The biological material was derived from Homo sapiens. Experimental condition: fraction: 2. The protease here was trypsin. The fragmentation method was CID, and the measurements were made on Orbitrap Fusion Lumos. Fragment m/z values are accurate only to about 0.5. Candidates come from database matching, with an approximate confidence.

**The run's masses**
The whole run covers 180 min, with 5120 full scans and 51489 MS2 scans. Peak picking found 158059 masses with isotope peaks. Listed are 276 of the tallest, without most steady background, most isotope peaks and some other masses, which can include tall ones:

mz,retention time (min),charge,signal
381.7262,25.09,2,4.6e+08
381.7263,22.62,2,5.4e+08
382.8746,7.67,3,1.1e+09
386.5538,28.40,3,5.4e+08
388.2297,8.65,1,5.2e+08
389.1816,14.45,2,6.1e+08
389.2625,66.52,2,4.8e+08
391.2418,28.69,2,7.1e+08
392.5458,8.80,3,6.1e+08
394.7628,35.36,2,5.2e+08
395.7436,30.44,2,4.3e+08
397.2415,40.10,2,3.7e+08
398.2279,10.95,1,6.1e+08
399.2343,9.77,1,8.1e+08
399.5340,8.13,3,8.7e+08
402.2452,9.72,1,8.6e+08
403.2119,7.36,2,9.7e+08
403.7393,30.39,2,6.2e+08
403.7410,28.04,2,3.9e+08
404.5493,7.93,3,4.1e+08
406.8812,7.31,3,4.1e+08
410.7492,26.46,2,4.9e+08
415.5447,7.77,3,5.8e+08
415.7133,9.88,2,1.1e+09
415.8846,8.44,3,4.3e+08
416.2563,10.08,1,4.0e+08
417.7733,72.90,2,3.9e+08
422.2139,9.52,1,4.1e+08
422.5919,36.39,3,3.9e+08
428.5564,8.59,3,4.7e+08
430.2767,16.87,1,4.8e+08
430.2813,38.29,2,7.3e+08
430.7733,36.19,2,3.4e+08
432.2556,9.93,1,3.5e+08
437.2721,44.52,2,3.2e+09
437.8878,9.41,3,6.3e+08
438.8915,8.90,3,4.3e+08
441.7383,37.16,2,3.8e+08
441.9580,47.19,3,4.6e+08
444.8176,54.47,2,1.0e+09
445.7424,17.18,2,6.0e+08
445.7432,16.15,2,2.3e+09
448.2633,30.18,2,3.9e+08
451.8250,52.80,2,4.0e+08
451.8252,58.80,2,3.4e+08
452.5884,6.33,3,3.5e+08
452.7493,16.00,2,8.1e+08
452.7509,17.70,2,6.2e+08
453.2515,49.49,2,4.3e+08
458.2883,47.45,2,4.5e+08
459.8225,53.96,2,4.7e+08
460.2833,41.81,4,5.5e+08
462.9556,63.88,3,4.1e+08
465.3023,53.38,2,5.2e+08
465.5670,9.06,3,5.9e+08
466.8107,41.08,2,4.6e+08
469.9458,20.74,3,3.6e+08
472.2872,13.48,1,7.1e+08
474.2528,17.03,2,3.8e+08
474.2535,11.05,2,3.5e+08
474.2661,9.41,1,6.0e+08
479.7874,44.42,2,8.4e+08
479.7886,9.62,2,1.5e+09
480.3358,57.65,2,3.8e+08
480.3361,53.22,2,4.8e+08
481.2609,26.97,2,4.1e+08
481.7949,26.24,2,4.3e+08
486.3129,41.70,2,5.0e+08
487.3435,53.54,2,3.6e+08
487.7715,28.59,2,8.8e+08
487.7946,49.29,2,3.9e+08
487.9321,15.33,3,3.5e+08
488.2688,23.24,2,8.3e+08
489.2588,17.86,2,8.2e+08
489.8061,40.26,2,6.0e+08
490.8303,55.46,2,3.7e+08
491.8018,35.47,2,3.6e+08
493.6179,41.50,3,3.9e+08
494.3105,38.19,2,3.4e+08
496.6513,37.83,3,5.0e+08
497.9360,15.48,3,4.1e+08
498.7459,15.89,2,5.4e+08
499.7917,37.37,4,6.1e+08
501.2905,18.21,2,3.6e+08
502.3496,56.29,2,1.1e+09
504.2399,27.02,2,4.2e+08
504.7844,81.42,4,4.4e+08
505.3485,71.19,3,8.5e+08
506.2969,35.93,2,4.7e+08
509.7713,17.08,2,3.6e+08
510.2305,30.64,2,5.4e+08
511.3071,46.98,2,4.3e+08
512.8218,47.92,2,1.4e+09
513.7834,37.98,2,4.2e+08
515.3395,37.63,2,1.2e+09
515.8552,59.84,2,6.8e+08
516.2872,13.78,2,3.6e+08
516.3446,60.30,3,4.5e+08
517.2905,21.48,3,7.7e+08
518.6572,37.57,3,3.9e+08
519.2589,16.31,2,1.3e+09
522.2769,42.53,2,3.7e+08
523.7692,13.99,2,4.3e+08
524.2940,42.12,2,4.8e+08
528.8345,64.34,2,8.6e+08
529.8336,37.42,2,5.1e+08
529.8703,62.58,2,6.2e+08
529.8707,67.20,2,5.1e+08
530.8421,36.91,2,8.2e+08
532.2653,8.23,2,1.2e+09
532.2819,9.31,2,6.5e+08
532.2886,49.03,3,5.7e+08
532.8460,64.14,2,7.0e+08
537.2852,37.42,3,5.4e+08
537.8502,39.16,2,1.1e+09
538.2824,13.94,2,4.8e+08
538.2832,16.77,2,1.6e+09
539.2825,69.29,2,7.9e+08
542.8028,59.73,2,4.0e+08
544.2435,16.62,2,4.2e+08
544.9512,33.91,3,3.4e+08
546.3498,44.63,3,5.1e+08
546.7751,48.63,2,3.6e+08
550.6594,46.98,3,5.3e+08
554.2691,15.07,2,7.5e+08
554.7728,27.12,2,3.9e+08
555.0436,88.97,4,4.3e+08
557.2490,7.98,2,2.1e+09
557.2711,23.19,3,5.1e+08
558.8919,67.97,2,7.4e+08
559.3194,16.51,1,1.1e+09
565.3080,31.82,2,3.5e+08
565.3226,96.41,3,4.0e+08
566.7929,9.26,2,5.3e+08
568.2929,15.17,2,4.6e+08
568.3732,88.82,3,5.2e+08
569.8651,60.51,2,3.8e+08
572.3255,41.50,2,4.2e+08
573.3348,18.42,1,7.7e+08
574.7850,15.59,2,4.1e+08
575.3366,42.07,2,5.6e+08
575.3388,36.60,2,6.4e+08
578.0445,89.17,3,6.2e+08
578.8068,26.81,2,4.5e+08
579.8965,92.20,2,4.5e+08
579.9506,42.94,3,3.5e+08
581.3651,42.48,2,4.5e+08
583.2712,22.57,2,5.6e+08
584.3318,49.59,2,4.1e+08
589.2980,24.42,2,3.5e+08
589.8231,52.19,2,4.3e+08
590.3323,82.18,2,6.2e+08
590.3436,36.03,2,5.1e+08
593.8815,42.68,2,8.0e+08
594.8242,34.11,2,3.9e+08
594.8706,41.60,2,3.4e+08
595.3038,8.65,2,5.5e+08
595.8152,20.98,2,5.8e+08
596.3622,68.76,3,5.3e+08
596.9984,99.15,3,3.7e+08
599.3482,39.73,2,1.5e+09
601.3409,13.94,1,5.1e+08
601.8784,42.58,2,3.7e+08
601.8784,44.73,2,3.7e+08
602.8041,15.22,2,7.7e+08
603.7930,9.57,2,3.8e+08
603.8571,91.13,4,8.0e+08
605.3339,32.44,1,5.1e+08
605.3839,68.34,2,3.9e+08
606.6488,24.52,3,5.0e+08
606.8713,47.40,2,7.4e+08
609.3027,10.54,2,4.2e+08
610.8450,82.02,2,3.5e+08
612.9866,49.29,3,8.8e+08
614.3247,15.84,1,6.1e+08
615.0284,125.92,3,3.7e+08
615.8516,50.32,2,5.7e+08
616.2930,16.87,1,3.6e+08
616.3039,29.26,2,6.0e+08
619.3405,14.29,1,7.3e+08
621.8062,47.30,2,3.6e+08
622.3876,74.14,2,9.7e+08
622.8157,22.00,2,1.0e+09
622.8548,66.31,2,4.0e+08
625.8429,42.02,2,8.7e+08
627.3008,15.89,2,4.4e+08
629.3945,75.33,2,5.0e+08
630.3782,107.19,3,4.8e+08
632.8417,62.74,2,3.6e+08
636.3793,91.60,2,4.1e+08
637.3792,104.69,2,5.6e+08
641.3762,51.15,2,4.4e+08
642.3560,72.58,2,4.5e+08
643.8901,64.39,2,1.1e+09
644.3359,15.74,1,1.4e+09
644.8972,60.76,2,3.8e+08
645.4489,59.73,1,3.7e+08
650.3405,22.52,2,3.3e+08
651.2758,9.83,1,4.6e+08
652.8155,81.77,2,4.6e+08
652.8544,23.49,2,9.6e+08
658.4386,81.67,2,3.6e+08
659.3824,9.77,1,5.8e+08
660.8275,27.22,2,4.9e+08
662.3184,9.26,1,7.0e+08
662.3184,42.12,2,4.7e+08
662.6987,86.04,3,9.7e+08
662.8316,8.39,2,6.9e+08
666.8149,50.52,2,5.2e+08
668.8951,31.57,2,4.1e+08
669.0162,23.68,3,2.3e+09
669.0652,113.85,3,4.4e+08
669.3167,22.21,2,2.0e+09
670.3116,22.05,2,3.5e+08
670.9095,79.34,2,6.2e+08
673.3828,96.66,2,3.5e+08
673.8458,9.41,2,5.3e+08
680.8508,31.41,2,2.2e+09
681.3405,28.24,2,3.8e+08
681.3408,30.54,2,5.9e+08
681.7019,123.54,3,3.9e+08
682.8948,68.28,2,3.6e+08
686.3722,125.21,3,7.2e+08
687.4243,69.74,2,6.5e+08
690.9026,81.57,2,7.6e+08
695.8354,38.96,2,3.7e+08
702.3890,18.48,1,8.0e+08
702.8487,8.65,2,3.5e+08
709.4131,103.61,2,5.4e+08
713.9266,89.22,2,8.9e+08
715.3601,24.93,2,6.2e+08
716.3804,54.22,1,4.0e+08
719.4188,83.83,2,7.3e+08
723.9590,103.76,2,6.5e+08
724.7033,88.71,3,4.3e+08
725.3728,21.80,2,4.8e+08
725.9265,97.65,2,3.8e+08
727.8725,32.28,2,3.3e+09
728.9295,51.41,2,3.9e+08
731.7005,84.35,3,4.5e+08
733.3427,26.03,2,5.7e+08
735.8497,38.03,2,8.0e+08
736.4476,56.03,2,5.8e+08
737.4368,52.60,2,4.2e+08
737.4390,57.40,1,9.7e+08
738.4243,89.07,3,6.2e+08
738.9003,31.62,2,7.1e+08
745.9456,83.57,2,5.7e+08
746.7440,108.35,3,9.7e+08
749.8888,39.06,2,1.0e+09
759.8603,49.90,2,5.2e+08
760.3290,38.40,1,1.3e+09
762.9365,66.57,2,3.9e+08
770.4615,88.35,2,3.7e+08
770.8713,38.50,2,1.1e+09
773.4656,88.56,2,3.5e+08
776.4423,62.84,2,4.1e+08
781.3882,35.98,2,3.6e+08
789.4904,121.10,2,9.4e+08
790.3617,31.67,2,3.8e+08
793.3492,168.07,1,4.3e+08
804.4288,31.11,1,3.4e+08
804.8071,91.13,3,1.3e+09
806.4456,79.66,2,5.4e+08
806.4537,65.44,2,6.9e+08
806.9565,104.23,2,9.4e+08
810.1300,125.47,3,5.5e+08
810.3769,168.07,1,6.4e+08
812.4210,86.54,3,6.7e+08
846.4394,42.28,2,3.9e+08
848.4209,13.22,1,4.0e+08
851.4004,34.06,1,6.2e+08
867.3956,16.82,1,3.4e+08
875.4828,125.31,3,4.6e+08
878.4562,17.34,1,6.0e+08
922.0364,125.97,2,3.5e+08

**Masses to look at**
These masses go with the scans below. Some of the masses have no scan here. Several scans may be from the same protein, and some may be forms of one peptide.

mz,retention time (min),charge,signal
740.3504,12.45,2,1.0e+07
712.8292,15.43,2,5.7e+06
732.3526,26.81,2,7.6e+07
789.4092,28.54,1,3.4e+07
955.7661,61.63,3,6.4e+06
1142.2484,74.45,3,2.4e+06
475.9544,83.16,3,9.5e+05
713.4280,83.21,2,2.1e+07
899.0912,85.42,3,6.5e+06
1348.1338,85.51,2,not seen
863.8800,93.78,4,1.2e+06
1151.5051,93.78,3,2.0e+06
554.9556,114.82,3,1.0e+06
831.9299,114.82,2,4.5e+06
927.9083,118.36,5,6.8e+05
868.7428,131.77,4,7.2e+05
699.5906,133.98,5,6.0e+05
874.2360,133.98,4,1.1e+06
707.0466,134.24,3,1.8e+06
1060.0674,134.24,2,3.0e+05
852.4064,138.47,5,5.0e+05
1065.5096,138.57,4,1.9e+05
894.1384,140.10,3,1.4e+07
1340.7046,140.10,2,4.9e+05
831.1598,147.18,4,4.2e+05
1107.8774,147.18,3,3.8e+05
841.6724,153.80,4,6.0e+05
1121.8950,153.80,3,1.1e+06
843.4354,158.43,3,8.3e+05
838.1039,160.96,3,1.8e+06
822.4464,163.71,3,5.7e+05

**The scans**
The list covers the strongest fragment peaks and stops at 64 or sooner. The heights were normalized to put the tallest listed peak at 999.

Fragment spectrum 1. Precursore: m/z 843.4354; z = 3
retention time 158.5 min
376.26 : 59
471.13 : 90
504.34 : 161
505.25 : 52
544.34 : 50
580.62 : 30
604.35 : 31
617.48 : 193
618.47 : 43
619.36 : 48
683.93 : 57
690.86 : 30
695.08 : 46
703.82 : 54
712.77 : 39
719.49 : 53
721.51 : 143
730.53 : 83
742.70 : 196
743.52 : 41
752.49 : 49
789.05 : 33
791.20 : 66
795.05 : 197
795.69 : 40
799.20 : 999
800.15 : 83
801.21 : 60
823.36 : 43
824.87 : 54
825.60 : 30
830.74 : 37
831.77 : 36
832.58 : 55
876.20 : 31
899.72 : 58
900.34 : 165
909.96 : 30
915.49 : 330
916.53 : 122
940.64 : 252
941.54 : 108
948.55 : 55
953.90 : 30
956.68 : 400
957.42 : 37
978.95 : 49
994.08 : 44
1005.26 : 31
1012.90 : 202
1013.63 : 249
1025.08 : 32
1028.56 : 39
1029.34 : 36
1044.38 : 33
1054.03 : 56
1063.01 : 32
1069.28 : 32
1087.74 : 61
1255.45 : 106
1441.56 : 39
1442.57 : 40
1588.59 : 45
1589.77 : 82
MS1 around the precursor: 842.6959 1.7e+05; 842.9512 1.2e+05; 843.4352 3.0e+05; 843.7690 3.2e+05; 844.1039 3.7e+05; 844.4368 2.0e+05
ID: (tmt)-DM(ox)WPDDSYWFPLLLQK(tmt)
Assignment confidence: near certain
Fragment assignments: 376.26 = y1+; 471.13 = y6++; 504.34 = y2+; 505.25 = y2+ isotope; 544.34 = y7++; 617.48 = y3+; 618.47 = y3+ isotope; 619.36 = b8-H2O++; 721.51 = b9++; 730.53 = y4+; 795.05 = b10++; 825.60 = y5-H2O+; 900.34 = b12++; 940.64 = y6+; 941.54 = y6+ isotope; 956.68 = b13++; 1012.90 = b14++; 1087.74 = y7+; 1255.45 = b8+; 1441.56 = b9+; 1442.57 = b9+ isotope; 1588.59 = b10+

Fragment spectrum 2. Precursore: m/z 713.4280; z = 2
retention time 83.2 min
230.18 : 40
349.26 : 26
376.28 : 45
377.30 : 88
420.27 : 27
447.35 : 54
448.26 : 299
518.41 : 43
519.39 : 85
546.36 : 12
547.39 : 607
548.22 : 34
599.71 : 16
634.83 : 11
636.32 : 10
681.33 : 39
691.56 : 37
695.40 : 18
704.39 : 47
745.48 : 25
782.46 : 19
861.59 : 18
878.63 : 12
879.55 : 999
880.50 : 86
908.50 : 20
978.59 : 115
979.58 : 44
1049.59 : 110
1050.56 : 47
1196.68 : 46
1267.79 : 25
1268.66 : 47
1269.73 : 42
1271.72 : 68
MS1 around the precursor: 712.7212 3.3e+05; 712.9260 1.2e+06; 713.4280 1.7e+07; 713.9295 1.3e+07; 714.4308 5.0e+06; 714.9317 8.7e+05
ID: (tmt)-FAVPTYAAK(tmt)
Assignment confidence: near certain
Fragment assignments: 349.26 = a1+; 376.28 = y1+; 377.30 = b1+; 420.27 = a2+; 447.35 = y2+; 448.26 = b2+; 518.41 = y3+; 519.39 = a3+; 547.39 = b3+; 548.22 = b3+ isotope; 681.33 = y4+; 704.39 = prec-H2O++; 745.48 = b5+; 782.46 = y5+; 861.59 = y6-H2O+; 879.55 = y6+; 880.50 = y6+ isotope; 908.50 = b6+; 978.59 = y7+; 979.58 = b7+; 1049.59 = y8+

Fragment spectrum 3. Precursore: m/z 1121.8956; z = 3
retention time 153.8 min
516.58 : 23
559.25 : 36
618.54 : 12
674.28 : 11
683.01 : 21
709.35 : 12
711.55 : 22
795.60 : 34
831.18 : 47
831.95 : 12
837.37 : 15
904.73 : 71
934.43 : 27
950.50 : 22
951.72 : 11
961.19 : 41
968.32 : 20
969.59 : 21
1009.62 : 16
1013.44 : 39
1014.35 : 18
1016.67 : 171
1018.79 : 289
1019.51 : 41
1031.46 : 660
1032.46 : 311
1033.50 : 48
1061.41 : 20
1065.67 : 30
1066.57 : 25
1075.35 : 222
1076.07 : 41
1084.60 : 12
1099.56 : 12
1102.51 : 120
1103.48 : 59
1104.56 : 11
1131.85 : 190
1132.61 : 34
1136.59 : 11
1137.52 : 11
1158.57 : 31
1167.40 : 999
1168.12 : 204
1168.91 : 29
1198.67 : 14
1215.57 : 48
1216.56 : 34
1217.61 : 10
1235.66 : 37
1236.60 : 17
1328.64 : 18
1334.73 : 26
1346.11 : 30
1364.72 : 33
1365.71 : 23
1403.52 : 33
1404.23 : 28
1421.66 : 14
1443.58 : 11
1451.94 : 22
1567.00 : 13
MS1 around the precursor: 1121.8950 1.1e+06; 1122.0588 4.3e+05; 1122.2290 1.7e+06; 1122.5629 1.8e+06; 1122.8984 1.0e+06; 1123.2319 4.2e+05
ID: (tmt)-DNLHQIDAVEGPAAFLDILAPPYDPDDGR
Assignment confidence: near certain
Fragment assignments: 559.25 = y5+; 674.28 = y6+; 683.01 = b10++; 709.35 = b4+; 711.55 = b11++; 795.60 = b13++; 831.18 = b14++; 904.73 = b15++; 934.43 = y8+; 950.50 = b6+; 961.19 = b16++; 1013.44 = y9-H2O+; 1014.35 = y9-H2O+ isotope; 1018.79 = b17++; 1031.46 = y9+; 1032.46 = y9+ isotope; 1065.67 = b7+; 1066.57 = b7+ isotope; 1075.35 = b18++; 1102.51 = y10+; 1103.48 = y10+ isotope; 1131.85 = b19++; 1136.59 = b8+; 1167.40 = b20++; 1215.57 = y11+; 1216.56 = y11+ isotope; 1235.66 = b9+; 1236.60 = b9+ isotope; 1364.72 = b10+; 1365.71 = b10+ isotope; 1451.94 = b25++

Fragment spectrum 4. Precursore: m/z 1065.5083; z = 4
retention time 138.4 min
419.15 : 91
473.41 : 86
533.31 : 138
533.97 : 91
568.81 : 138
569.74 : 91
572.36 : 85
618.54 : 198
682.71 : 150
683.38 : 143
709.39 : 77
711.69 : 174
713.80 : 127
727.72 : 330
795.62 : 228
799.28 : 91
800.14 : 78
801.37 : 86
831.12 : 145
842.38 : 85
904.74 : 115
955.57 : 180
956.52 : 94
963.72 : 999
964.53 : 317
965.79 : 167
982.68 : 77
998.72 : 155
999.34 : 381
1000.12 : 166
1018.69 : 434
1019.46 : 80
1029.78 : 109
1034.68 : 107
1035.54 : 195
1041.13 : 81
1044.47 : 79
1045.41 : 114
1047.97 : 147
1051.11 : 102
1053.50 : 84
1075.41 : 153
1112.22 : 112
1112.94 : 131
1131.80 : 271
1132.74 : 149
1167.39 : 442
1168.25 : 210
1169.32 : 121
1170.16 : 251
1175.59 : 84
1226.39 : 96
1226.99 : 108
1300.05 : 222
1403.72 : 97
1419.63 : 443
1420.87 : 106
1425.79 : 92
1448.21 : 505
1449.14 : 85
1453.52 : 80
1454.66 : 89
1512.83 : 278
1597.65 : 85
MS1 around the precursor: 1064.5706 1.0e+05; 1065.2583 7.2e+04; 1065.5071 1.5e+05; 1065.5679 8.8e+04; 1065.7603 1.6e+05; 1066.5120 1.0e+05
ID: (tmt)-DNLHQIDAVEGPAAFLDILAPPYDPDDGRDC(cam)HYYR selected as M+1
Assignment confidence: near certain
Fragment assignments: 419.15 = b5++; 533.31 = b7++; 568.81 = b8++; 572.36 = b3+; 618.54 = b9++; 709.39 = b4+; 711.69 = b11++; 727.72 = y11++; 795.62 = b13++; 831.12 = b14++; 904.74 = b15++; 963.72 = y15++; 965.79 = y25+++; 999.34 = y16++; 1018.69 = b17++; 1075.41 = b18++; 1112.22 = y18++; 1131.80 = b19++; 1167.39 = b20++; 1226.39 = y20++; 1419.63 = y24++; 1453.52 = y11+; 1454.66 = y11+ isotope; 1597.65 = y28++

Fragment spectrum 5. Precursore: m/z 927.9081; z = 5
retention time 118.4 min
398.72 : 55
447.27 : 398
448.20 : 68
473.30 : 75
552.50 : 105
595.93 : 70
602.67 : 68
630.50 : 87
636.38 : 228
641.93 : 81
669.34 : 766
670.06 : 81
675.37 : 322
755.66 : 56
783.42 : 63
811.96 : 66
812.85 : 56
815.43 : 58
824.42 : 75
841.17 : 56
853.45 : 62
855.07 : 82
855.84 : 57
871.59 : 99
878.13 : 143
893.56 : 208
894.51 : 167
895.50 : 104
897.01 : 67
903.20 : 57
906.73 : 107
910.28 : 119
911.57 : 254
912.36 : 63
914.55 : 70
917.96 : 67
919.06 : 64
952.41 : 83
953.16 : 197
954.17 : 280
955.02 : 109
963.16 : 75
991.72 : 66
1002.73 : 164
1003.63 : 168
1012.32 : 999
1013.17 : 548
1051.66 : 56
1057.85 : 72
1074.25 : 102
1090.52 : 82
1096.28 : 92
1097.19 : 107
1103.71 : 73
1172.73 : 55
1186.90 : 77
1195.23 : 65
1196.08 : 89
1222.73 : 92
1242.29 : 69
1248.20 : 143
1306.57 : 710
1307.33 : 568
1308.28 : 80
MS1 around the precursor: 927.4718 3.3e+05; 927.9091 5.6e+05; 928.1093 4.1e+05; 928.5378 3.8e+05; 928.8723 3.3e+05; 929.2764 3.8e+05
ID: (tmt)-EVEQPRPQDSNLSLTVPAPTVAATPQLVTSSSPLPPPEPK(tmt) selected as M+2
Assignment confidence: very likely
Fragment assignments: 398.72 = y5++; 447.27 = y6++; 473.30 = y2+; 552.50 = y8++; 595.93 = y9++; 811.96 = b12++; 893.56 = y6+; 1002.73 = y17++; 1012.32 = b16++; 1096.28 = b18++; 1103.71 = y8+; 1172.73 = y9-H2O+; 1195.23 = b20++; 1306.57 = y24++

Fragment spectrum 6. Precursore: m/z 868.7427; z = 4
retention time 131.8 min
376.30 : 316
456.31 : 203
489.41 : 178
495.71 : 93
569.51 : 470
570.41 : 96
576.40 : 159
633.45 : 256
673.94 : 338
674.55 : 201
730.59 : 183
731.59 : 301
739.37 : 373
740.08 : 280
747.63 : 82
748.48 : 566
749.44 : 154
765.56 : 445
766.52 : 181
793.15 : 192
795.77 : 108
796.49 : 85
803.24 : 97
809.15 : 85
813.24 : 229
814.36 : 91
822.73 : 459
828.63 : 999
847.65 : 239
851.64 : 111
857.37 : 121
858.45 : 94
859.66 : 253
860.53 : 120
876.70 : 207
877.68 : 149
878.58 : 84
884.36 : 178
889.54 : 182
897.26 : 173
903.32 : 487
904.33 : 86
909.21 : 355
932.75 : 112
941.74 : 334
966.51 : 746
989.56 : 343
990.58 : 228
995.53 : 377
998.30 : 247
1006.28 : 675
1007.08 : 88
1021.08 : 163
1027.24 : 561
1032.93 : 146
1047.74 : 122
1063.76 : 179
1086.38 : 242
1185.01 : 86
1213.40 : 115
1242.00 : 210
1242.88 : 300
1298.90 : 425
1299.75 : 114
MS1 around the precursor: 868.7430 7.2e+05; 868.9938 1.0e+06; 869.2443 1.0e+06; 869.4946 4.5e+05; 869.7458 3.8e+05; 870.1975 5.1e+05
ID: (tmt)-LILPVGPAGGNQMLEQYDK(tmt)LQDGSIK(tmt)
Assignment confidence: near certain
Fragment assignments: 376.30 = y1+; 456.31 = b2+; 489.41 = y2+; 569.51 = b3+; 570.41 = b3+ isotope; 576.40 = y3+; 633.45 = y4+; 673.94 = y8++ or b12++; 731.59 = y9++; 739.37 = b13++; 747.63 = b5-H2O+; 748.48 = y5+; 749.44 = y5+ isotope; 765.56 = b5+; 766.52 = b5+ isotope; 813.24 = y10++; 822.73 = b6+; 851.64 = b15-H2O++; 903.32 = y21+++; 941.74 = y12++; 989.56 = y7+; 990.58 = y7+ isotope; 998.30 = y13++; 1006.28 = b17++ or y24+++; 1047.74 = b9+; 1063.76 = y14++ or b18++; 1185.01 = y16++; 1213.40 = y17++; 1242.00 = y18++ or b19++; 1298.90 = b20++

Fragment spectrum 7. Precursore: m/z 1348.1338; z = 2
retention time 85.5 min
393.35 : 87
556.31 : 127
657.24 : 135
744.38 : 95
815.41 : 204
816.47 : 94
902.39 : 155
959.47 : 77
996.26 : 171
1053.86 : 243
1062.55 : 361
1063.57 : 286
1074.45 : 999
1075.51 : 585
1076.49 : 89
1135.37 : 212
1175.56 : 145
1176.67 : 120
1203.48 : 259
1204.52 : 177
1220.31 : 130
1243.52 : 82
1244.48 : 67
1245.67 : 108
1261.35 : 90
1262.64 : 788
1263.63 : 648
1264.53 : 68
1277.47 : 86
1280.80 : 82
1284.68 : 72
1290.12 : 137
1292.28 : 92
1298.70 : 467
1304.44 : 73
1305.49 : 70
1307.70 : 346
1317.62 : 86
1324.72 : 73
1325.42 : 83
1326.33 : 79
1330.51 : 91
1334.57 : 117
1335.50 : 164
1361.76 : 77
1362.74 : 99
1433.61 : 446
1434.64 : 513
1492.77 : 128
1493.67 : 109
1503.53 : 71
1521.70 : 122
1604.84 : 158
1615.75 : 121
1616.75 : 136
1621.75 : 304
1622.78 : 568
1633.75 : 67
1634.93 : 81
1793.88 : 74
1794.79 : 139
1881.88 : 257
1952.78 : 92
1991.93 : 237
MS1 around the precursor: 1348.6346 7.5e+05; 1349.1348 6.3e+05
ID: (tmt)-YYTSASGDEMVSLK(tmt)DYC(triox)TR
Assignment confidence: very likely
Fragment assignments: 393.35 = b1+; 556.31 = b2+; 657.24 = b3+; 744.38 = b4+; 815.41 = b5+; 816.47 = b5+ isotope; 902.39 = b6+; 959.47 = b7+; 996.26 = b14++; 1062.55 = y6+; 1063.57 = y6+ isotope; 1074.45 = b8+; 1075.51 = b8+ isotope; 1175.56 = y7+; 1176.67 = y7+ isotope; 1203.48 = b9+; 1204.52 = b9+ isotope; 1261.35 = b18++; 1262.64 = y8+; 1263.63 = y8+ isotope; 1334.57 = b10+; 1361.76 = y9+; 1433.61 = b11+; 1492.77 = y10+; 1493.67 = y10+ isotope; 1503.53 = b12-NH3+; 1615.75 = b13-H2O+; 1621.75 = y11+; 1633.75 = b13+; 1634.93 = b13+ isotope; 1793.88 = y13+

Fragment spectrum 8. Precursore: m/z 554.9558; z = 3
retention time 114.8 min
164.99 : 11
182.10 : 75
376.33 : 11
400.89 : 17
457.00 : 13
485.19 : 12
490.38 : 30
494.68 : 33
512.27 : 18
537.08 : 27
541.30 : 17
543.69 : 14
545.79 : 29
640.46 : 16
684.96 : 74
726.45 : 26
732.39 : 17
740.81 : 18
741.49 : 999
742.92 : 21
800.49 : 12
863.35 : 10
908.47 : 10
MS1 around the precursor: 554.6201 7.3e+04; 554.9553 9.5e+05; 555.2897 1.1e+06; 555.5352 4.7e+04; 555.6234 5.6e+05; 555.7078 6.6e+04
ID: (tmt)-ILALC(cam)MGNHELY
Assignment confidence: very likely
Fragment assignments: 182.10 = y1+; 494.68 = b7++; 640.46 = b4+; 684.96 = b10++; 741.49 = b11++; 800.49 = b5+; 863.35 = y7+

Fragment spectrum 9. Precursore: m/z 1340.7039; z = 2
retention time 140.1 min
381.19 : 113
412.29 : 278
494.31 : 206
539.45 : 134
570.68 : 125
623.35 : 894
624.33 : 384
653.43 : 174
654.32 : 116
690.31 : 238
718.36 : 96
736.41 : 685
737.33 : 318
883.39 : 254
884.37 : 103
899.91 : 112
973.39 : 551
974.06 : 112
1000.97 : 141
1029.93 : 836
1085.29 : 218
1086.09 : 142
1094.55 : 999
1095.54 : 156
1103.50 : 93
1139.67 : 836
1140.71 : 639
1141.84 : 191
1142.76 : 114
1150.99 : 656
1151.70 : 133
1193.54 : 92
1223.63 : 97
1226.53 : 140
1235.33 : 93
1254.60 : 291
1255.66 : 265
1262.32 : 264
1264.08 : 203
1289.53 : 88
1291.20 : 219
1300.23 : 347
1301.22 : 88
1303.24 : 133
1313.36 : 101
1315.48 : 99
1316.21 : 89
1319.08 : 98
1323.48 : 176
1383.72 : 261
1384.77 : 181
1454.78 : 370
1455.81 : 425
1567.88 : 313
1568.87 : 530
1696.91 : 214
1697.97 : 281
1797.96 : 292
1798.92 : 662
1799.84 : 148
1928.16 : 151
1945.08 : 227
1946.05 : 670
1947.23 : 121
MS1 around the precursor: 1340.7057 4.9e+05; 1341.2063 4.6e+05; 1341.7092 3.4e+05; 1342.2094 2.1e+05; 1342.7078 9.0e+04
ID: (tmt)-C(triox)LELFTELAEDK(tmt)ENYK(tmt)
Assignment confidence: very likely
Fragment assignments: 381.19 = b1+; 494.31 = b2+; 539.45 = y2+; 623.35 = b3+; 624.33 = b3+ isotope; 653.43 = y3+; 718.36 = b4-H2O+; 736.41 = b4+; 737.33 = b4+ isotope; 883.39 = b5+; 884.37 = b5+ isotope; 973.39 = y12++; 1029.93 = y13++; 1094.55 = y14++; 1139.67 = y5+; 1140.71 = y5+ isotope; 1150.99 = y15++; 1226.53 = b8+; 1254.60 = y6+; 1255.66 = y6+ isotope; 1383.72 = y7+; 1384.77 = y7+ isotope; 1454.78 = y8+; 1567.88 = y9+; 1696.91 = y10+; 1797.96 = y11+; 1945.08 = y12+

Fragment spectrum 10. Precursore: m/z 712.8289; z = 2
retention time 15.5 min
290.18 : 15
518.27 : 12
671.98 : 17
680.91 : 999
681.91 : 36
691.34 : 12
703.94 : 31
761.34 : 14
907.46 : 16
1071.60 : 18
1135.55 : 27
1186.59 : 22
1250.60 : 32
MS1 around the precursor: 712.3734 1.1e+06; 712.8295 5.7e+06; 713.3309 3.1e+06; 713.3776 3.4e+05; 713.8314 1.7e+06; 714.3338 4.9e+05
ID: (tmt)-GM(ox)TENEVEDR
Assignment confidence: very likely
Fragment assignments: 290.18 = y2+; 518.27 = y4+; 703.94 = prec-H2O++; 907.46 = b6+; 1135.55 = b8+; 1250.60 = b9+

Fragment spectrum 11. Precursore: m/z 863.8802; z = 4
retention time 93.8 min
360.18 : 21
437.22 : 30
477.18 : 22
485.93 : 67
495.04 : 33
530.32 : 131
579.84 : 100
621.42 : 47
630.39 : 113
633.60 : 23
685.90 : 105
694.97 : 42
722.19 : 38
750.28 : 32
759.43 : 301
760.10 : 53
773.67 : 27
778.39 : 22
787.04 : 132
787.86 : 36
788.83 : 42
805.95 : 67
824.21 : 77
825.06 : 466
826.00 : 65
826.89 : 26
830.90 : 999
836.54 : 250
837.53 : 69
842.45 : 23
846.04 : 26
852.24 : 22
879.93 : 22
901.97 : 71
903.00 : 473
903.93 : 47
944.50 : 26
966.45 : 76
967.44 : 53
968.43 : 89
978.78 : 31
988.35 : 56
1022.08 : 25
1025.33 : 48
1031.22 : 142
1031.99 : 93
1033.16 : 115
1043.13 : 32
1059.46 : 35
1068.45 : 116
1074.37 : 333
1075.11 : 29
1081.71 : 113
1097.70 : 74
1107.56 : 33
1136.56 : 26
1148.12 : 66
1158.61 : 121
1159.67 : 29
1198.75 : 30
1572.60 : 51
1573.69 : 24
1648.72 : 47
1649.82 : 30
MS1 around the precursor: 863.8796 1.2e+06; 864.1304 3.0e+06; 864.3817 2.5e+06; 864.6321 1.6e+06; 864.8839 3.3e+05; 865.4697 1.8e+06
ID: (tmt)-PTADDTSAAVTEEMPPLEGDDDTSRMEEVD
Assignment confidence: very likely
Fragment assignments: 530.32 = b9++; 579.84 = b10++; 630.39 = b11++; 759.43 = b13++; 778.39 = y6+; 805.95 = y14++; 825.06 = b14++; 903.00 = y16++; 966.45 = y8+; 967.44 = y8+ isotope; 968.43 = y17++; 978.78 = b17++; 1033.16 = y18++; 1043.13 = b18++; 1059.46 = b9+; 1081.71 = y9+; 1097.70 = y19++; 1148.12 = y20++; 1158.61 = b10+; 1159.67 = b10+ isotope; 1648.72 = b14+; 1649.82 = b14+ isotope

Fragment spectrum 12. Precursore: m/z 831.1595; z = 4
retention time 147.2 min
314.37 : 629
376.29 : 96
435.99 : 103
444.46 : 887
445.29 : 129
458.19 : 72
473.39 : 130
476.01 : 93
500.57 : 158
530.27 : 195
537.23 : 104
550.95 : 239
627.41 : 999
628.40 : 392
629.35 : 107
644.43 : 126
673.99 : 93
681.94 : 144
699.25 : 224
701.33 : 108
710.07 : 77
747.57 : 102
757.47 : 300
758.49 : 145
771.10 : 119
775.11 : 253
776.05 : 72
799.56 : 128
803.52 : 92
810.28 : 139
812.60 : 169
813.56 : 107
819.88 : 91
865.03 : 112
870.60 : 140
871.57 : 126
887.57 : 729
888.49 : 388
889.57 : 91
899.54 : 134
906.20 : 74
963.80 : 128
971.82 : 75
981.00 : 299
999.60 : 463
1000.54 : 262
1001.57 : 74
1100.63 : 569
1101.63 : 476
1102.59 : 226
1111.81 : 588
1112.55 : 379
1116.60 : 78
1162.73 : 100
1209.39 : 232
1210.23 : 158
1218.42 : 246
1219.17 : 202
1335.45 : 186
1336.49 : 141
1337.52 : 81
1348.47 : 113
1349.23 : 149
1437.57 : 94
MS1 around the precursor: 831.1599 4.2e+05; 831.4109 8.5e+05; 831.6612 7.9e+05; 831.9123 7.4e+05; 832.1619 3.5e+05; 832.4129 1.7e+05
ID: (tmt)-EVWLLETPQADDFWC(cam)EGEPYPGPK(tmt)
Assignment confidence: near certain
Fragment assignments: 314.37 = y4++; 376.29 = y1+; 444.46 = y6++; 458.19 = b2+; 473.39 = y2+; 530.27 = y3+; 550.95 = b7++; 627.41 = y4+; 628.40 = y4+ isotope; 644.43 = b3+; 681.94 = y10++; 757.47 = b4+; 758.49 = b4+ isotope; 775.11 = y11++; 870.60 = b5+; 887.57 = y6+; 888.49 = y6+ isotope; 906.20 = y13++; 963.80 = y14++; 999.60 = b6+; 1000.54 = b6+ isotope; 1100.63 = b7+; 1101.63 = b7+ isotope; 1111.81 = y17++; 1348.47 = b20++

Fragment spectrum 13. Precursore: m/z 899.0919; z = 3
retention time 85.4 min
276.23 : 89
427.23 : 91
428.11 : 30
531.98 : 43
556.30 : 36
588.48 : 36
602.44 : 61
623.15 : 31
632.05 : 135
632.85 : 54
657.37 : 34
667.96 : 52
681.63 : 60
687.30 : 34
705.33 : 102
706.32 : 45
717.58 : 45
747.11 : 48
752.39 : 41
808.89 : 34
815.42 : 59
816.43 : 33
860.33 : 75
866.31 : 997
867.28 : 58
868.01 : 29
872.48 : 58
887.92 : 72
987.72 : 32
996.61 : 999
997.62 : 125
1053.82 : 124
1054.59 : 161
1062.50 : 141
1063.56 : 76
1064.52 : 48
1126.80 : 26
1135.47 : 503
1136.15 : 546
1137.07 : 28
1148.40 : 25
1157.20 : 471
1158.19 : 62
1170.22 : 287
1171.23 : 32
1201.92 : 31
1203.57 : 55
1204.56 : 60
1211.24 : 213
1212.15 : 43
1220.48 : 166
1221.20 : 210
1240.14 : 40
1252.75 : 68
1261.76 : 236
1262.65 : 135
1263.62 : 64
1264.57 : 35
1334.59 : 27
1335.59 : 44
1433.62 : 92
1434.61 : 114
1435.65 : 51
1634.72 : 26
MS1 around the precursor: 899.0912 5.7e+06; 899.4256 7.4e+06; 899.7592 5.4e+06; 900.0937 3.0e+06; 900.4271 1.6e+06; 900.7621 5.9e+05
The same neutral mass as scan 7, at another charge and at about the same time. Recurring here: that scan's b2+, b3+, b5+, b9+, b10+, b11+, y6+ and y8+.
ID: (tmt)-YYTSASGDEMVSLK(tmt)DYC(triox)TR
Assignment confidence: very likely
Fragment assignments: 276.23 = y2+; 427.23 = y3+; 428.11 = y3+ isotope; 531.98 = y6++; 556.30 = b2+; 588.48 = y7++; 602.44 = b9++; 632.05 = y8++; 657.37 = b3+; 667.96 = b10++; 681.63 = y9++; 687.30 = y5-H2O+; 705.33 = y5+; 706.32 = y5+ isotope; 717.58 = b11++; 747.11 = y10++; 815.42 = b5+; 816.43 = b5+ isotope; 1053.82 = b15++; 1062.50 = y6+; 1063.56 = y6+ isotope; 1135.47 = b16++; 1203.57 = b9+; 1262.65 = y8+; 1263.62 = y8+ isotope; 1334.59 = b10+; 1433.62 = b11+

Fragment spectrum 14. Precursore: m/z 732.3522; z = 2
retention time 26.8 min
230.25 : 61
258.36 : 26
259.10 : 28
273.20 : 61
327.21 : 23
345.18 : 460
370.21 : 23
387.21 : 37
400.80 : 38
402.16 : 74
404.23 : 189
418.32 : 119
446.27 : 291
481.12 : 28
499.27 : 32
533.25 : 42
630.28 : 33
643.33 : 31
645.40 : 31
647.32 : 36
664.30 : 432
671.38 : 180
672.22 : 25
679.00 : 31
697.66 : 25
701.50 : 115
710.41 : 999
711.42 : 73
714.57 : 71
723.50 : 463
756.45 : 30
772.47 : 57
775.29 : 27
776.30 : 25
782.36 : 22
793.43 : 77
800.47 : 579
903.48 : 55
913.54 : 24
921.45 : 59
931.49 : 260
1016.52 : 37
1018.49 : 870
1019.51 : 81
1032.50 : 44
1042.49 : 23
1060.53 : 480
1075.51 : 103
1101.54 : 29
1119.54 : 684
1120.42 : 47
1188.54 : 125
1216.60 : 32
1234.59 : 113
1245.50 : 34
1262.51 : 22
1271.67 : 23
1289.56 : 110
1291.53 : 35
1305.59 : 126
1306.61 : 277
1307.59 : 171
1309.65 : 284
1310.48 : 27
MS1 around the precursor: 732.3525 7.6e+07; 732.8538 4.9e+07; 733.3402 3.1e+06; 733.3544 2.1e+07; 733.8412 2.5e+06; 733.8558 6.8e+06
ID: (tmt)-DTPQEMEQTR
Assignment confidence: near certain
Fragment assignments: 259.10 = y2-NH3+; 345.18 = b1+; 387.21 = y3-NH3+; 404.23 = y3+; 418.32 = a2+; 446.27 = b2+; 533.25 = y4+; 643.33 = a4+; 647.32 = y5-NH3+; 664.30 = y5+; 671.38 = b4+; 672.22 = b4+ isotope; 723.50 = prec-H2O++; 772.47 = a5+; 775.29 = y6-H2O+; 782.36 = b5-H2O+; 793.43 = y6+; 800.47 = b5+; 913.54 = b6-H2O+; 921.45 = y7+; 931.49 = b6+; 1018.49 = y8+; 1019.51 = y8+ isotope; 1032.50 = a7+; 1042.49 = b7-H2O+; 1060.53 = b7+; 1101.54 = y9-H2O+; 1119.54 = y9+; 1120.42 = y9+ isotope; 1188.54 = b8+; 1271.67 = b9-H2O+; 1289.56 = b9+

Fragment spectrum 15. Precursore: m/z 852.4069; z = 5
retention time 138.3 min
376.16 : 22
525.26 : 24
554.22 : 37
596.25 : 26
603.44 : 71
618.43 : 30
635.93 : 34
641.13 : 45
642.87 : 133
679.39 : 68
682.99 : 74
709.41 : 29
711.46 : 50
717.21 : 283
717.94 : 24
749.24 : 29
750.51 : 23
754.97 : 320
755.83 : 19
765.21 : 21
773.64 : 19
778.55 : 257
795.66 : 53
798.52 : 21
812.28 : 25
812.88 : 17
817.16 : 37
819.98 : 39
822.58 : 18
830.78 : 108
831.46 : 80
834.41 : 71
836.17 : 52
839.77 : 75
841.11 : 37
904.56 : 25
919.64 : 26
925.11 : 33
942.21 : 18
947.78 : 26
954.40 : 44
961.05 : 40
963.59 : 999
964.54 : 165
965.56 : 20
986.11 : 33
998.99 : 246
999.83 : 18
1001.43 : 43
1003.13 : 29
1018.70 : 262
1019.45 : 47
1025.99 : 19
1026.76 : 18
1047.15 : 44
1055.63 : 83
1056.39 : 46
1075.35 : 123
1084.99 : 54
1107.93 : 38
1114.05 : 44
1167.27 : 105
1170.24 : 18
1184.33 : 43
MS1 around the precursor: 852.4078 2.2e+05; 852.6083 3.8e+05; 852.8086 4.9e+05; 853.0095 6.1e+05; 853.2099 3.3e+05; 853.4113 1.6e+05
Against scan 3, this peptide measures about 894.33 Da heavier. The peaks in common include that scan's b4+, b14++, b17++, b18++ and b20++.
ID: (tmt)-DNLHQIDAVEGPAAFLDILAPPYDPDDGRDC(cam)HYYR
Assignment confidence: very likely
Fragment assignments: 709.41 = b4+; 754.97 = b19+++; 798.52 = y5+; 830.78 = b14++; 963.59 = y15++; 998.99 = y16++; 1018.70 = b17++; 1055.63 = y17++; 1075.35 = b18++; 1167.27 = b20++

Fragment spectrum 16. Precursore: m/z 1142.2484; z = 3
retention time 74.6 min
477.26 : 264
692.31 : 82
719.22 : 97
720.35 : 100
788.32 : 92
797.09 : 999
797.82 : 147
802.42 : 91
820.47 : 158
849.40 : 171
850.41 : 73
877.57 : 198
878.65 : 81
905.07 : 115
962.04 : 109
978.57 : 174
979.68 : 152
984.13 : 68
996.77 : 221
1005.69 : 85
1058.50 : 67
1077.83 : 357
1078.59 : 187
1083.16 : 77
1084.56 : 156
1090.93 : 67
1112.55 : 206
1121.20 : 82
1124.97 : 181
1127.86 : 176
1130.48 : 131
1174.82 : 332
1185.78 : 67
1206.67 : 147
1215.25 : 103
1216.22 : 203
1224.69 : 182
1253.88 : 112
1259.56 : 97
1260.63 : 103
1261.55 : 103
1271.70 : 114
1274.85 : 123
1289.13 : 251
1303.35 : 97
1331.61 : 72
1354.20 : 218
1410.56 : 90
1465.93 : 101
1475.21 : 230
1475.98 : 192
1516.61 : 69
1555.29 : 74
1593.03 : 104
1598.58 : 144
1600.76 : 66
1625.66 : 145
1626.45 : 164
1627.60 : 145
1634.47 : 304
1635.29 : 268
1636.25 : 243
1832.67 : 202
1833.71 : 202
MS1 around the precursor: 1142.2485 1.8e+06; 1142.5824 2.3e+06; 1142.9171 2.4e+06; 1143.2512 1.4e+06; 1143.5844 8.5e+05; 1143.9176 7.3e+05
ID: (tmt)-SC(cam)SGVEFSTSGSSNTDTGK(tmt)VTGTLETK(tmt)
Assignment confidence: near certain
Fragment assignments: 477.26 = y2+ or b2+; 719.22 = y4+ or y17+++; 720.35 = b5+; 797.09 = y11++; 802.42 = y5-H2O+; 820.47 = y5+; 849.40 = b6+; 877.57 = y6+; 878.65 = y6+ isotope; 905.07 = y13++; 962.04 = y14++; 978.57 = y7+; 1005.69 = y15++; 1077.83 = y17++ or y8+; 1121.20 = y18++; 1174.82 = b19++; 1215.25 = y20++ or b20-H2O++; 1271.70 = b10+; 1274.85 = b21++; 1289.13 = y21++; 1303.35 = b22++; 1410.56 = b24++; 1465.93 = b25-H2O++ or y25-H2O++; 1475.21 = b25++ or y25++; 1593.03 = y11+; 1832.67 = b16+; 1833.71 = b16+ isotope

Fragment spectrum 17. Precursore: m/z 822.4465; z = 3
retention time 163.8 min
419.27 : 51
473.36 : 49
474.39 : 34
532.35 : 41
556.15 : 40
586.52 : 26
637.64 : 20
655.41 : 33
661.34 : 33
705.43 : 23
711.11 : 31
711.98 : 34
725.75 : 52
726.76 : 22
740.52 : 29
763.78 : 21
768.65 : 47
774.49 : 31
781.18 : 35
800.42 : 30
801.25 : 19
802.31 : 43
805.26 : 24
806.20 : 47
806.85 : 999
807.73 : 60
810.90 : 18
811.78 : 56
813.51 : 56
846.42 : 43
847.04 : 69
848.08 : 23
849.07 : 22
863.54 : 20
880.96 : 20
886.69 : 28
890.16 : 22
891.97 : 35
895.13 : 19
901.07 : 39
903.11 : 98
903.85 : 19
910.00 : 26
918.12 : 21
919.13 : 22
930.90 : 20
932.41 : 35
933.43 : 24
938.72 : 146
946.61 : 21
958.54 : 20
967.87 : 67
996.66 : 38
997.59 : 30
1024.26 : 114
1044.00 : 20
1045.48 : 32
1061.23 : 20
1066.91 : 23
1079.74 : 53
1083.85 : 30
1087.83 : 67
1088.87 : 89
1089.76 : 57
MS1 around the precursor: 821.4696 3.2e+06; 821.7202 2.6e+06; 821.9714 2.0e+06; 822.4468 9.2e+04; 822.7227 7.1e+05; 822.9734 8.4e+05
ID: (tmt)-QFEAPTLAEGFSAILEIPFR
Assignment confidence: very likely
Fragment assignments: 419.27 = y3+; 532.35 = y4+; 661.34 = y5+; 705.43 = b4+; 802.31 = b5+; 903.11 = b15++; 1024.26 = b17++

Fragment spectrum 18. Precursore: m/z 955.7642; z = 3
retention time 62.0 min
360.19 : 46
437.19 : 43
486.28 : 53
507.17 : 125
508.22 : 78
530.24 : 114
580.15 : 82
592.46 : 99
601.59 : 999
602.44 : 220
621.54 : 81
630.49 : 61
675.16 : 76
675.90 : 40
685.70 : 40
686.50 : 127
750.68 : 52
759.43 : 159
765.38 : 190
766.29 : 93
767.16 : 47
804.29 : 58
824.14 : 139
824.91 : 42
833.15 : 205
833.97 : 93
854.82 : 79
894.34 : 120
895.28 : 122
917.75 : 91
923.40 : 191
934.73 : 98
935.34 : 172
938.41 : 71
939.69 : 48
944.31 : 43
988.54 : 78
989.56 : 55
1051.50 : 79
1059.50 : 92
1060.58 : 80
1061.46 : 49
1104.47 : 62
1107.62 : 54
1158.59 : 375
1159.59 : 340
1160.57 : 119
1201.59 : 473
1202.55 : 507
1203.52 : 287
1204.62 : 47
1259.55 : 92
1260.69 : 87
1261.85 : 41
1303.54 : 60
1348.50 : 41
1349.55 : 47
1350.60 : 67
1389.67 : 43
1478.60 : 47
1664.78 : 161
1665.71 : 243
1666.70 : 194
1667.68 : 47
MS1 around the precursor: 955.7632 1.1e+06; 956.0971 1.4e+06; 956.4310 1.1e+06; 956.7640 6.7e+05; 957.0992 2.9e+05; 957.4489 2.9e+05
Relative to scan 11, this peptide measures about 587.22 Da lighter. Recurring here: that scan's b9+, b9++, b10+ and b13++.
ID: (tmt)-PTADDTSAAVTEEM(ox)PPLEGDDDTSR
Assignment confidence: very likely
Fragment assignments: 530.24 = b9++; 601.59 = y11++; 759.43 = b13++; 765.38 = y7+; 766.29 = y7+ isotope; 824.14 = b14-H2O++; 833.15 = b14++; 894.34 = y8+; 939.69 = y17++; 988.54 = b8+; 989.56 = b8+ isotope; 1059.50 = b9+; 1104.47 = y10+; 1158.59 = b10+; 1159.59 = b10+ isotope; 1201.59 = y11+; 1259.55 = b11+; 1260.69 = b11+ isotope; 1348.50 = y12+; 1664.78 = b14+

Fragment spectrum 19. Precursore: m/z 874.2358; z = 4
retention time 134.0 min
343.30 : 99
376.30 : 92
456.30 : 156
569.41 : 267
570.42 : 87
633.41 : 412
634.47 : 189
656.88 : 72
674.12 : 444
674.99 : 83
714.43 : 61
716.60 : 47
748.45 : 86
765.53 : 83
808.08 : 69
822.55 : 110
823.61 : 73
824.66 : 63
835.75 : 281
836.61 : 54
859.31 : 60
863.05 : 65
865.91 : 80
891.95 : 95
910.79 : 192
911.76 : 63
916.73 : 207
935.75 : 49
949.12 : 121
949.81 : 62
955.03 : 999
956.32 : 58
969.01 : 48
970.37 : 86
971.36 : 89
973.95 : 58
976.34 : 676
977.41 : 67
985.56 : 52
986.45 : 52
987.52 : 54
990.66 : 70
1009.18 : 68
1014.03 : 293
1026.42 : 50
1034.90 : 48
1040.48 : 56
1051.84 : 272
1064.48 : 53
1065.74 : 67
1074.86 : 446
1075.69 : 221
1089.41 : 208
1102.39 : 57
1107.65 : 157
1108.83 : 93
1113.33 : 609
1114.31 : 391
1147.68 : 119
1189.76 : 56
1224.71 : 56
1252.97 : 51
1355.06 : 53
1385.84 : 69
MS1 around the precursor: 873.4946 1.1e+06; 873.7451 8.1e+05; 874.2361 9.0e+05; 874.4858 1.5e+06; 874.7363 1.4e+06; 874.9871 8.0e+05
Relative to scan 6, this peptide measures about 21.97 Da heavier. Shared peaks include scan 6's b2+, b3+, b5+, b6+, y1+, y4+ and y5+. Moved by the same mass, divided by the ion's charge: that scan's y13++ to 1009.18, y21+++ to 910.79.
ID: (tmt)-LILPVGPAGGNQMLEQYDK(tmt)LQDGSIK(tmt) plus a sodium ion in place of a proton (+21.982 Da), site not determined
Assignment confidence: very likely
Fragment assignments: 343.30 = b1+; 376.30 = y1+; 456.30 = b2+; 569.41 = b3+; 570.42 = b3+ isotope; 633.41 = y4+; 634.47 = y4+ isotope; 674.12 = y8++ or b12++; 748.45 = y5+; 765.53 = b5+; 822.55 = b6+; 823.61 = b6+ isotope; 835.75 = y18+++; 910.79 = y21+++; 976.34 = y23+++; 990.66 = b8+; 1009.18 = y13++; 1074.86 = y14++ or b18++

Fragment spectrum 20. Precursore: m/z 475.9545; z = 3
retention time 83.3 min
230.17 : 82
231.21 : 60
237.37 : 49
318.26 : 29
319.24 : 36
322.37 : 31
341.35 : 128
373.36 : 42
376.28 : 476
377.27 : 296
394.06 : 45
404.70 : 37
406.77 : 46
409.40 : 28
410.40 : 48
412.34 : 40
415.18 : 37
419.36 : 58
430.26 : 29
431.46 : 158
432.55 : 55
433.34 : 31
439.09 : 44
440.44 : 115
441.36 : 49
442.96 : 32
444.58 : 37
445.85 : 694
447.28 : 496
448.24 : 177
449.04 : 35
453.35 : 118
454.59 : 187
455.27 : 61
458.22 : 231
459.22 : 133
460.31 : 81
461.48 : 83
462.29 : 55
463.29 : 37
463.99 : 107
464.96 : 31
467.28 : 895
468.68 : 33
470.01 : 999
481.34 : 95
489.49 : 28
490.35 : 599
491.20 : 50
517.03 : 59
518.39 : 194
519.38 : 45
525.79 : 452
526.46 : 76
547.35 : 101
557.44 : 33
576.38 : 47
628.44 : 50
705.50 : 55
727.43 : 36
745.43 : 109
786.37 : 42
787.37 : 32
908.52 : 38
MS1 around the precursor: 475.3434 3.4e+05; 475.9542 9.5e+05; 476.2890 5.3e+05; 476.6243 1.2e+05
Same neutral mass as scan 2, at another charge and at about the same time. Shared peaks include that scan's b3+, b5+, b6+, y1+, y2+ and y3+.
ID: (tmt)-FAVPTYAAK(tmt)
Assignment confidence: near certain
Fragment assignments: 341.35 = y4++; 376.28 = y1+; 431.46 = y6-H2O++; 440.44 = y6++; 445.85 = b6-H2O++; 447.28 = y2+; 454.59 = b6++; 470.01 = prec-H2O+++; 518.39 = y3+; 525.79 = b8++ or y8++; 547.35 = b3+; 727.43 = b5-H2O+; 745.43 = b5+; 908.52 = b6+

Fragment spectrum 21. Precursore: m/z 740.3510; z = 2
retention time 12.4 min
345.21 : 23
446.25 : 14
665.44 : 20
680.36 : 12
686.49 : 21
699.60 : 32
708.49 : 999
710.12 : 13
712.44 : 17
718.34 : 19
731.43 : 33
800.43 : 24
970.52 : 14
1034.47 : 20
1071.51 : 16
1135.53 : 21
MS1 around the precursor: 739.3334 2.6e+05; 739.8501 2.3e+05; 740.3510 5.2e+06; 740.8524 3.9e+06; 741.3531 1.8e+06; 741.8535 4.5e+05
Compared with scan 14, this peptide measures about 16.00 Da heavier. Shared peaks include that scan's b1+, b2+ and b5+. Moved by the same mass: scan 14's y5+ to 680.36, y8+ to 1034.47, y9+ to 1135.53.
ID: (tmt)-DTPQEM(ox)EQTR
Assignment confidence: very likely
Fragment assignments: 345.21 = b1+; 446.25 = b2+; 680.36 = y5+; 731.43 = prec-H2O++; 800.43 = b5+; 1034.47 = y8+; 1135.53 = y9+

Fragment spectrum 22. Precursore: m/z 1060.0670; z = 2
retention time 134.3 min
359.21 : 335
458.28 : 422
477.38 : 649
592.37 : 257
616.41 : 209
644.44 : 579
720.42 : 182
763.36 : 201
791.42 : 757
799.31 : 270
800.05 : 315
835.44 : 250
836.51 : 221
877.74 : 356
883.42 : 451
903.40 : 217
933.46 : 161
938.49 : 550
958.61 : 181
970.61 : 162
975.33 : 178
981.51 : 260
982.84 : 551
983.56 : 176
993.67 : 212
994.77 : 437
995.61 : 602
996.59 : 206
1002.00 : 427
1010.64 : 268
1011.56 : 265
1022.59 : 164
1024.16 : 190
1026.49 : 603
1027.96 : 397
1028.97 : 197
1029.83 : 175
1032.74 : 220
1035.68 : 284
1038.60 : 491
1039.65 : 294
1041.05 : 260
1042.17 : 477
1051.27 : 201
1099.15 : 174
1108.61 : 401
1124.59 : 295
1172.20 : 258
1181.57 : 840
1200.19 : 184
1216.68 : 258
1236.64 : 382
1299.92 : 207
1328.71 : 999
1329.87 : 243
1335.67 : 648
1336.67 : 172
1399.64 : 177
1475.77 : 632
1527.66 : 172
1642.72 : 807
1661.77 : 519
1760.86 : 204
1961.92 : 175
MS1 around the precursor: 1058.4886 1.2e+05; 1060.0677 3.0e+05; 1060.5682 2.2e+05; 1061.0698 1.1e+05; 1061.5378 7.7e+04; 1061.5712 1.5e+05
ID: (tmt)-EVWFFGLQYQDTK(tmt)
Assignment confidence: near certain
Fragment assignments: 359.21 = b1+; 458.28 = b2+; 477.38 = y2+; 592.37 = y3+; 616.41 = a3+; 644.44 = b3+; 720.42 = y4+; 763.36 = a4+; 791.42 = b4+; 883.42 = y5+; 938.49 = b5+; 995.61 = b6+; 996.59 = b6+ isotope; 1011.56 = y6+; 1051.27 = prec-H2O++; 1108.61 = b7+; 1124.59 = y7+; 1181.57 = y8+; 1236.64 = b8+; 1328.71 = y9+; 1329.87 = y9+ isotope; 1399.64 = b9+; 1475.77 = y10+; 1527.66 = b10+; 1642.72 = b11+; 1661.77 = y11+; 1760.86 = y12+

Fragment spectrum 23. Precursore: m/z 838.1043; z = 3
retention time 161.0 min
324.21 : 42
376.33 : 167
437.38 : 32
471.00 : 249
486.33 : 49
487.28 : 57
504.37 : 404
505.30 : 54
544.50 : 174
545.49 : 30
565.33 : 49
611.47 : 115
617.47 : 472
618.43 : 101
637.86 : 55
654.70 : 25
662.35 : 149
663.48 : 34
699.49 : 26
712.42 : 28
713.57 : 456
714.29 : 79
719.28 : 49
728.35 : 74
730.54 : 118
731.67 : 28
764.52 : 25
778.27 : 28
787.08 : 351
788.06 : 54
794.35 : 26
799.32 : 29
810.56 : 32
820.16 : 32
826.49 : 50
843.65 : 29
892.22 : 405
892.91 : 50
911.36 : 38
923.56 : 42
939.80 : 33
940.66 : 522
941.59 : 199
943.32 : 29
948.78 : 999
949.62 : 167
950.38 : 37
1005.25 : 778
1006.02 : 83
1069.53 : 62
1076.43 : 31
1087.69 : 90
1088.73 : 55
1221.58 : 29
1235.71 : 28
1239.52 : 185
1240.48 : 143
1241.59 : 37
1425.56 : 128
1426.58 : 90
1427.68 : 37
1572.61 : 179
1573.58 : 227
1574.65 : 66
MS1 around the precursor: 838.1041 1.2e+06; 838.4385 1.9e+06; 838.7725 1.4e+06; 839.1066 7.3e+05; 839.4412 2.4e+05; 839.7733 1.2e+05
Compared with scan 1, this peptide measures about 15.99 Da lighter. Recurring here: that scan's y1+, y2+, y3+, y4+, y6+, y6++, y7+ and y7++. Moved by the same mass, divided by the ion's charge: scan 1's b8+ to 1239.52, b9+ to 1425.56, b9++ to 713.57, b10+ to 1572.61, b10++ to 787.08.
ID: (tmt)-DMWPDDSYWFPLLLQK(tmt)
Assignment confidence: near certain
Fragment assignments: 376.33 = y1+; 471.00 = y6++; 486.33 = y2-H2O+; 487.28 = y2-NH3+; 504.37 = y2+; 505.30 = y2+ isotope; 544.50 = y7++; 611.47 = b8-H2O++; 617.47 = y3+; 618.43 = y3+ isotope; 662.35 = b3+; 663.48 = b3+ isotope; 712.42 = y4-H2O+; 713.57 = b9++; 730.54 = y4+; 731.67 = y4+ isotope; 787.08 = b10++; 820.16 = y11++; 843.65 = y5+; 892.22 = b12++; 923.56 = y6-NH3+; 940.66 = y6+; 941.59 = y6+ isotope; 948.78 = b13++; 1005.25 = b14++; 1076.43 = b7+; 1087.69 = y7+; 1088.73 = y7+ isotope; 1221.58 = b8-H2O+; 1239.52 = b8+; 1240.48 = b8+ isotope; 1425.56 = b9+; 1426.58 = b9+ isotope; 1572.61 = b10+

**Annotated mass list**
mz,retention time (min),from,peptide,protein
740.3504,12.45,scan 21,(tmt)-DTPQEM(ox)EQTR,CUL2
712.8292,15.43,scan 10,(tmt)-GM(ox)TENEVEDR,CUL2
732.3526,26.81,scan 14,(tmt)-DTPQEMEQTR,CUL2
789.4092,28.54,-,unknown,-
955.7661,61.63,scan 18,(tmt)-PTADDTSAAVTEEM(ox)PPLEGDDDTSR,HSP90AA1 (or a close relative)
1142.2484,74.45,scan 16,(tmt)-SC(cam)SGVEFSTSGSSNTDTGK(tmt)VTGTLETK(tmt),VDAC2
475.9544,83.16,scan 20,(tmt)-FAVPTYAAK(tmt),ADAM9
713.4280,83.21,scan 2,(tmt)-FAVPTYAAK(tmt),ADAM9
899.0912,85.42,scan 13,(tmt)-YYTSASGDEMVSLK(tmt)DYC(triox)TR,HSP90AA1
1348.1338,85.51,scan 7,(tmt)-YYTSASGDEMVSLK(tmt)DYC(triox)TR,HSP90AA1
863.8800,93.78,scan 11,(tmt)-PTADDTSAAVTEEMPPLEGDDDTSRMEEVD,HSP90AA1
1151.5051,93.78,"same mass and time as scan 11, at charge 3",(tmt)-PTADDTSAAVTEEMPPLEGDDDTSRMEEVD,HSP90AA1
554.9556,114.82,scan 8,(tmt)-ILALC(cam)MGNHELY,MSN (or a close relative)
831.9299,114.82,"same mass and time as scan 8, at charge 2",(tmt)-ILALC(cam)MGNHELY,MSN (or a close relative)
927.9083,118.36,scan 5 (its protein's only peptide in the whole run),(tmt)-EVEQPRPQDSNLSLTVPAPTVAATPQLVTSSSPLPPPEPK(tmt) selected as M+2,PHF8 (rests on one peptide)
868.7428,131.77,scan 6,(tmt)-LILPVGPAGGNQMLEQYDK(tmt)LQDGSIK(tmt),PCMT1
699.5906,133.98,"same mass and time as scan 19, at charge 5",(tmt)-LILPVGPAGGNQMLEQYDK(tmt)LQDGSIK(tmt) with a sodium ion in place of a proton (+21.982 Da); the site is not settled,PCMT1
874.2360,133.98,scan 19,(tmt)-LILPVGPAGGNQMLEQYDK(tmt)LQDGSIK(tmt) with a sodium ion in place of a proton (+21.982 Da); the site is not settled,PCMT1
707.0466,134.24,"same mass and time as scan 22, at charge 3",(tmt)-EVWFFGLQYQDTK(tmt),MSN
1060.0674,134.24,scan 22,(tmt)-EVWFFGLQYQDTK(tmt),MSN
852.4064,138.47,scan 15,(tmt)-DNLHQIDAVEGPAAFLDILAPPYDPDDGRDC(cam)HYYR,ADO
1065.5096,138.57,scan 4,(tmt)-DNLHQIDAVEGPAAFLDILAPPYDPDDGRDC(cam)HYYR selected as M+1,ADO
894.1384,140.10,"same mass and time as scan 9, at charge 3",(tmt)-C(triox)LELFTELAEDK(tmt)ENYK(tmt),HSP90AA1
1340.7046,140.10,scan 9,(tmt)-C(triox)LELFTELAEDK(tmt)ENYK(tmt),HSP90AA1
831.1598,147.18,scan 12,(tmt)-EVWLLETPQADDFWC(cam)EGEPYPGPK(tmt),ADO
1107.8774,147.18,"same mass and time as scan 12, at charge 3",(tmt)-EVWLLETPQADDFWC(cam)EGEPYPGPK(tmt),ADO
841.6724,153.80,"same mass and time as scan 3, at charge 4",(tmt)-DNLHQIDAVEGPAAFLDILAPPYDPDDGR,ADO
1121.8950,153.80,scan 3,(tmt)-DNLHQIDAVEGPAAFLDILAPPYDPDDGR,ADO
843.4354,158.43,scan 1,(tmt)-DM(ox)WPDDSYWFPLLLQK(tmt),NUDT1
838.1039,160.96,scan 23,(tmt)-DMWPDDSYWFPLLLQK(tmt),NUDT1
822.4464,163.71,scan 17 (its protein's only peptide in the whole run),(tmt)-QFEAPTLAEGFSAILEIPFR,PNKP (rests on one peptide)

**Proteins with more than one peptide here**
- Scans 3, 4, 12 and 15: 3 peptides of 2-aminoethanethiol dioxygenase (ADO, Q96SZ5). These scans cover residues 190-224 and 244-267 of its 270 residues.
- Scans 7, 9, 11, 13 and 18: 4 peptides of Heat shock protein HSP 90-alpha (HSP90AA1, P07900). These scans cover residues 420-435, 465-483 and 703-732 of its 732 residues. 1 of the peptides could also come from a close relative.
- Scans 8 and 22: 2 peptides of Moesin (MSN, P26038). These scans cover residues 41-53 and 280-291 of its 577 residues. 1 of the peptides could also come from a close relative.
- Scans 10, 14 and 21: 2 peptides of Cullin-2 (CUL2, Q13617). These scans cover residues 405-414 and 660-669 of its 745 residues.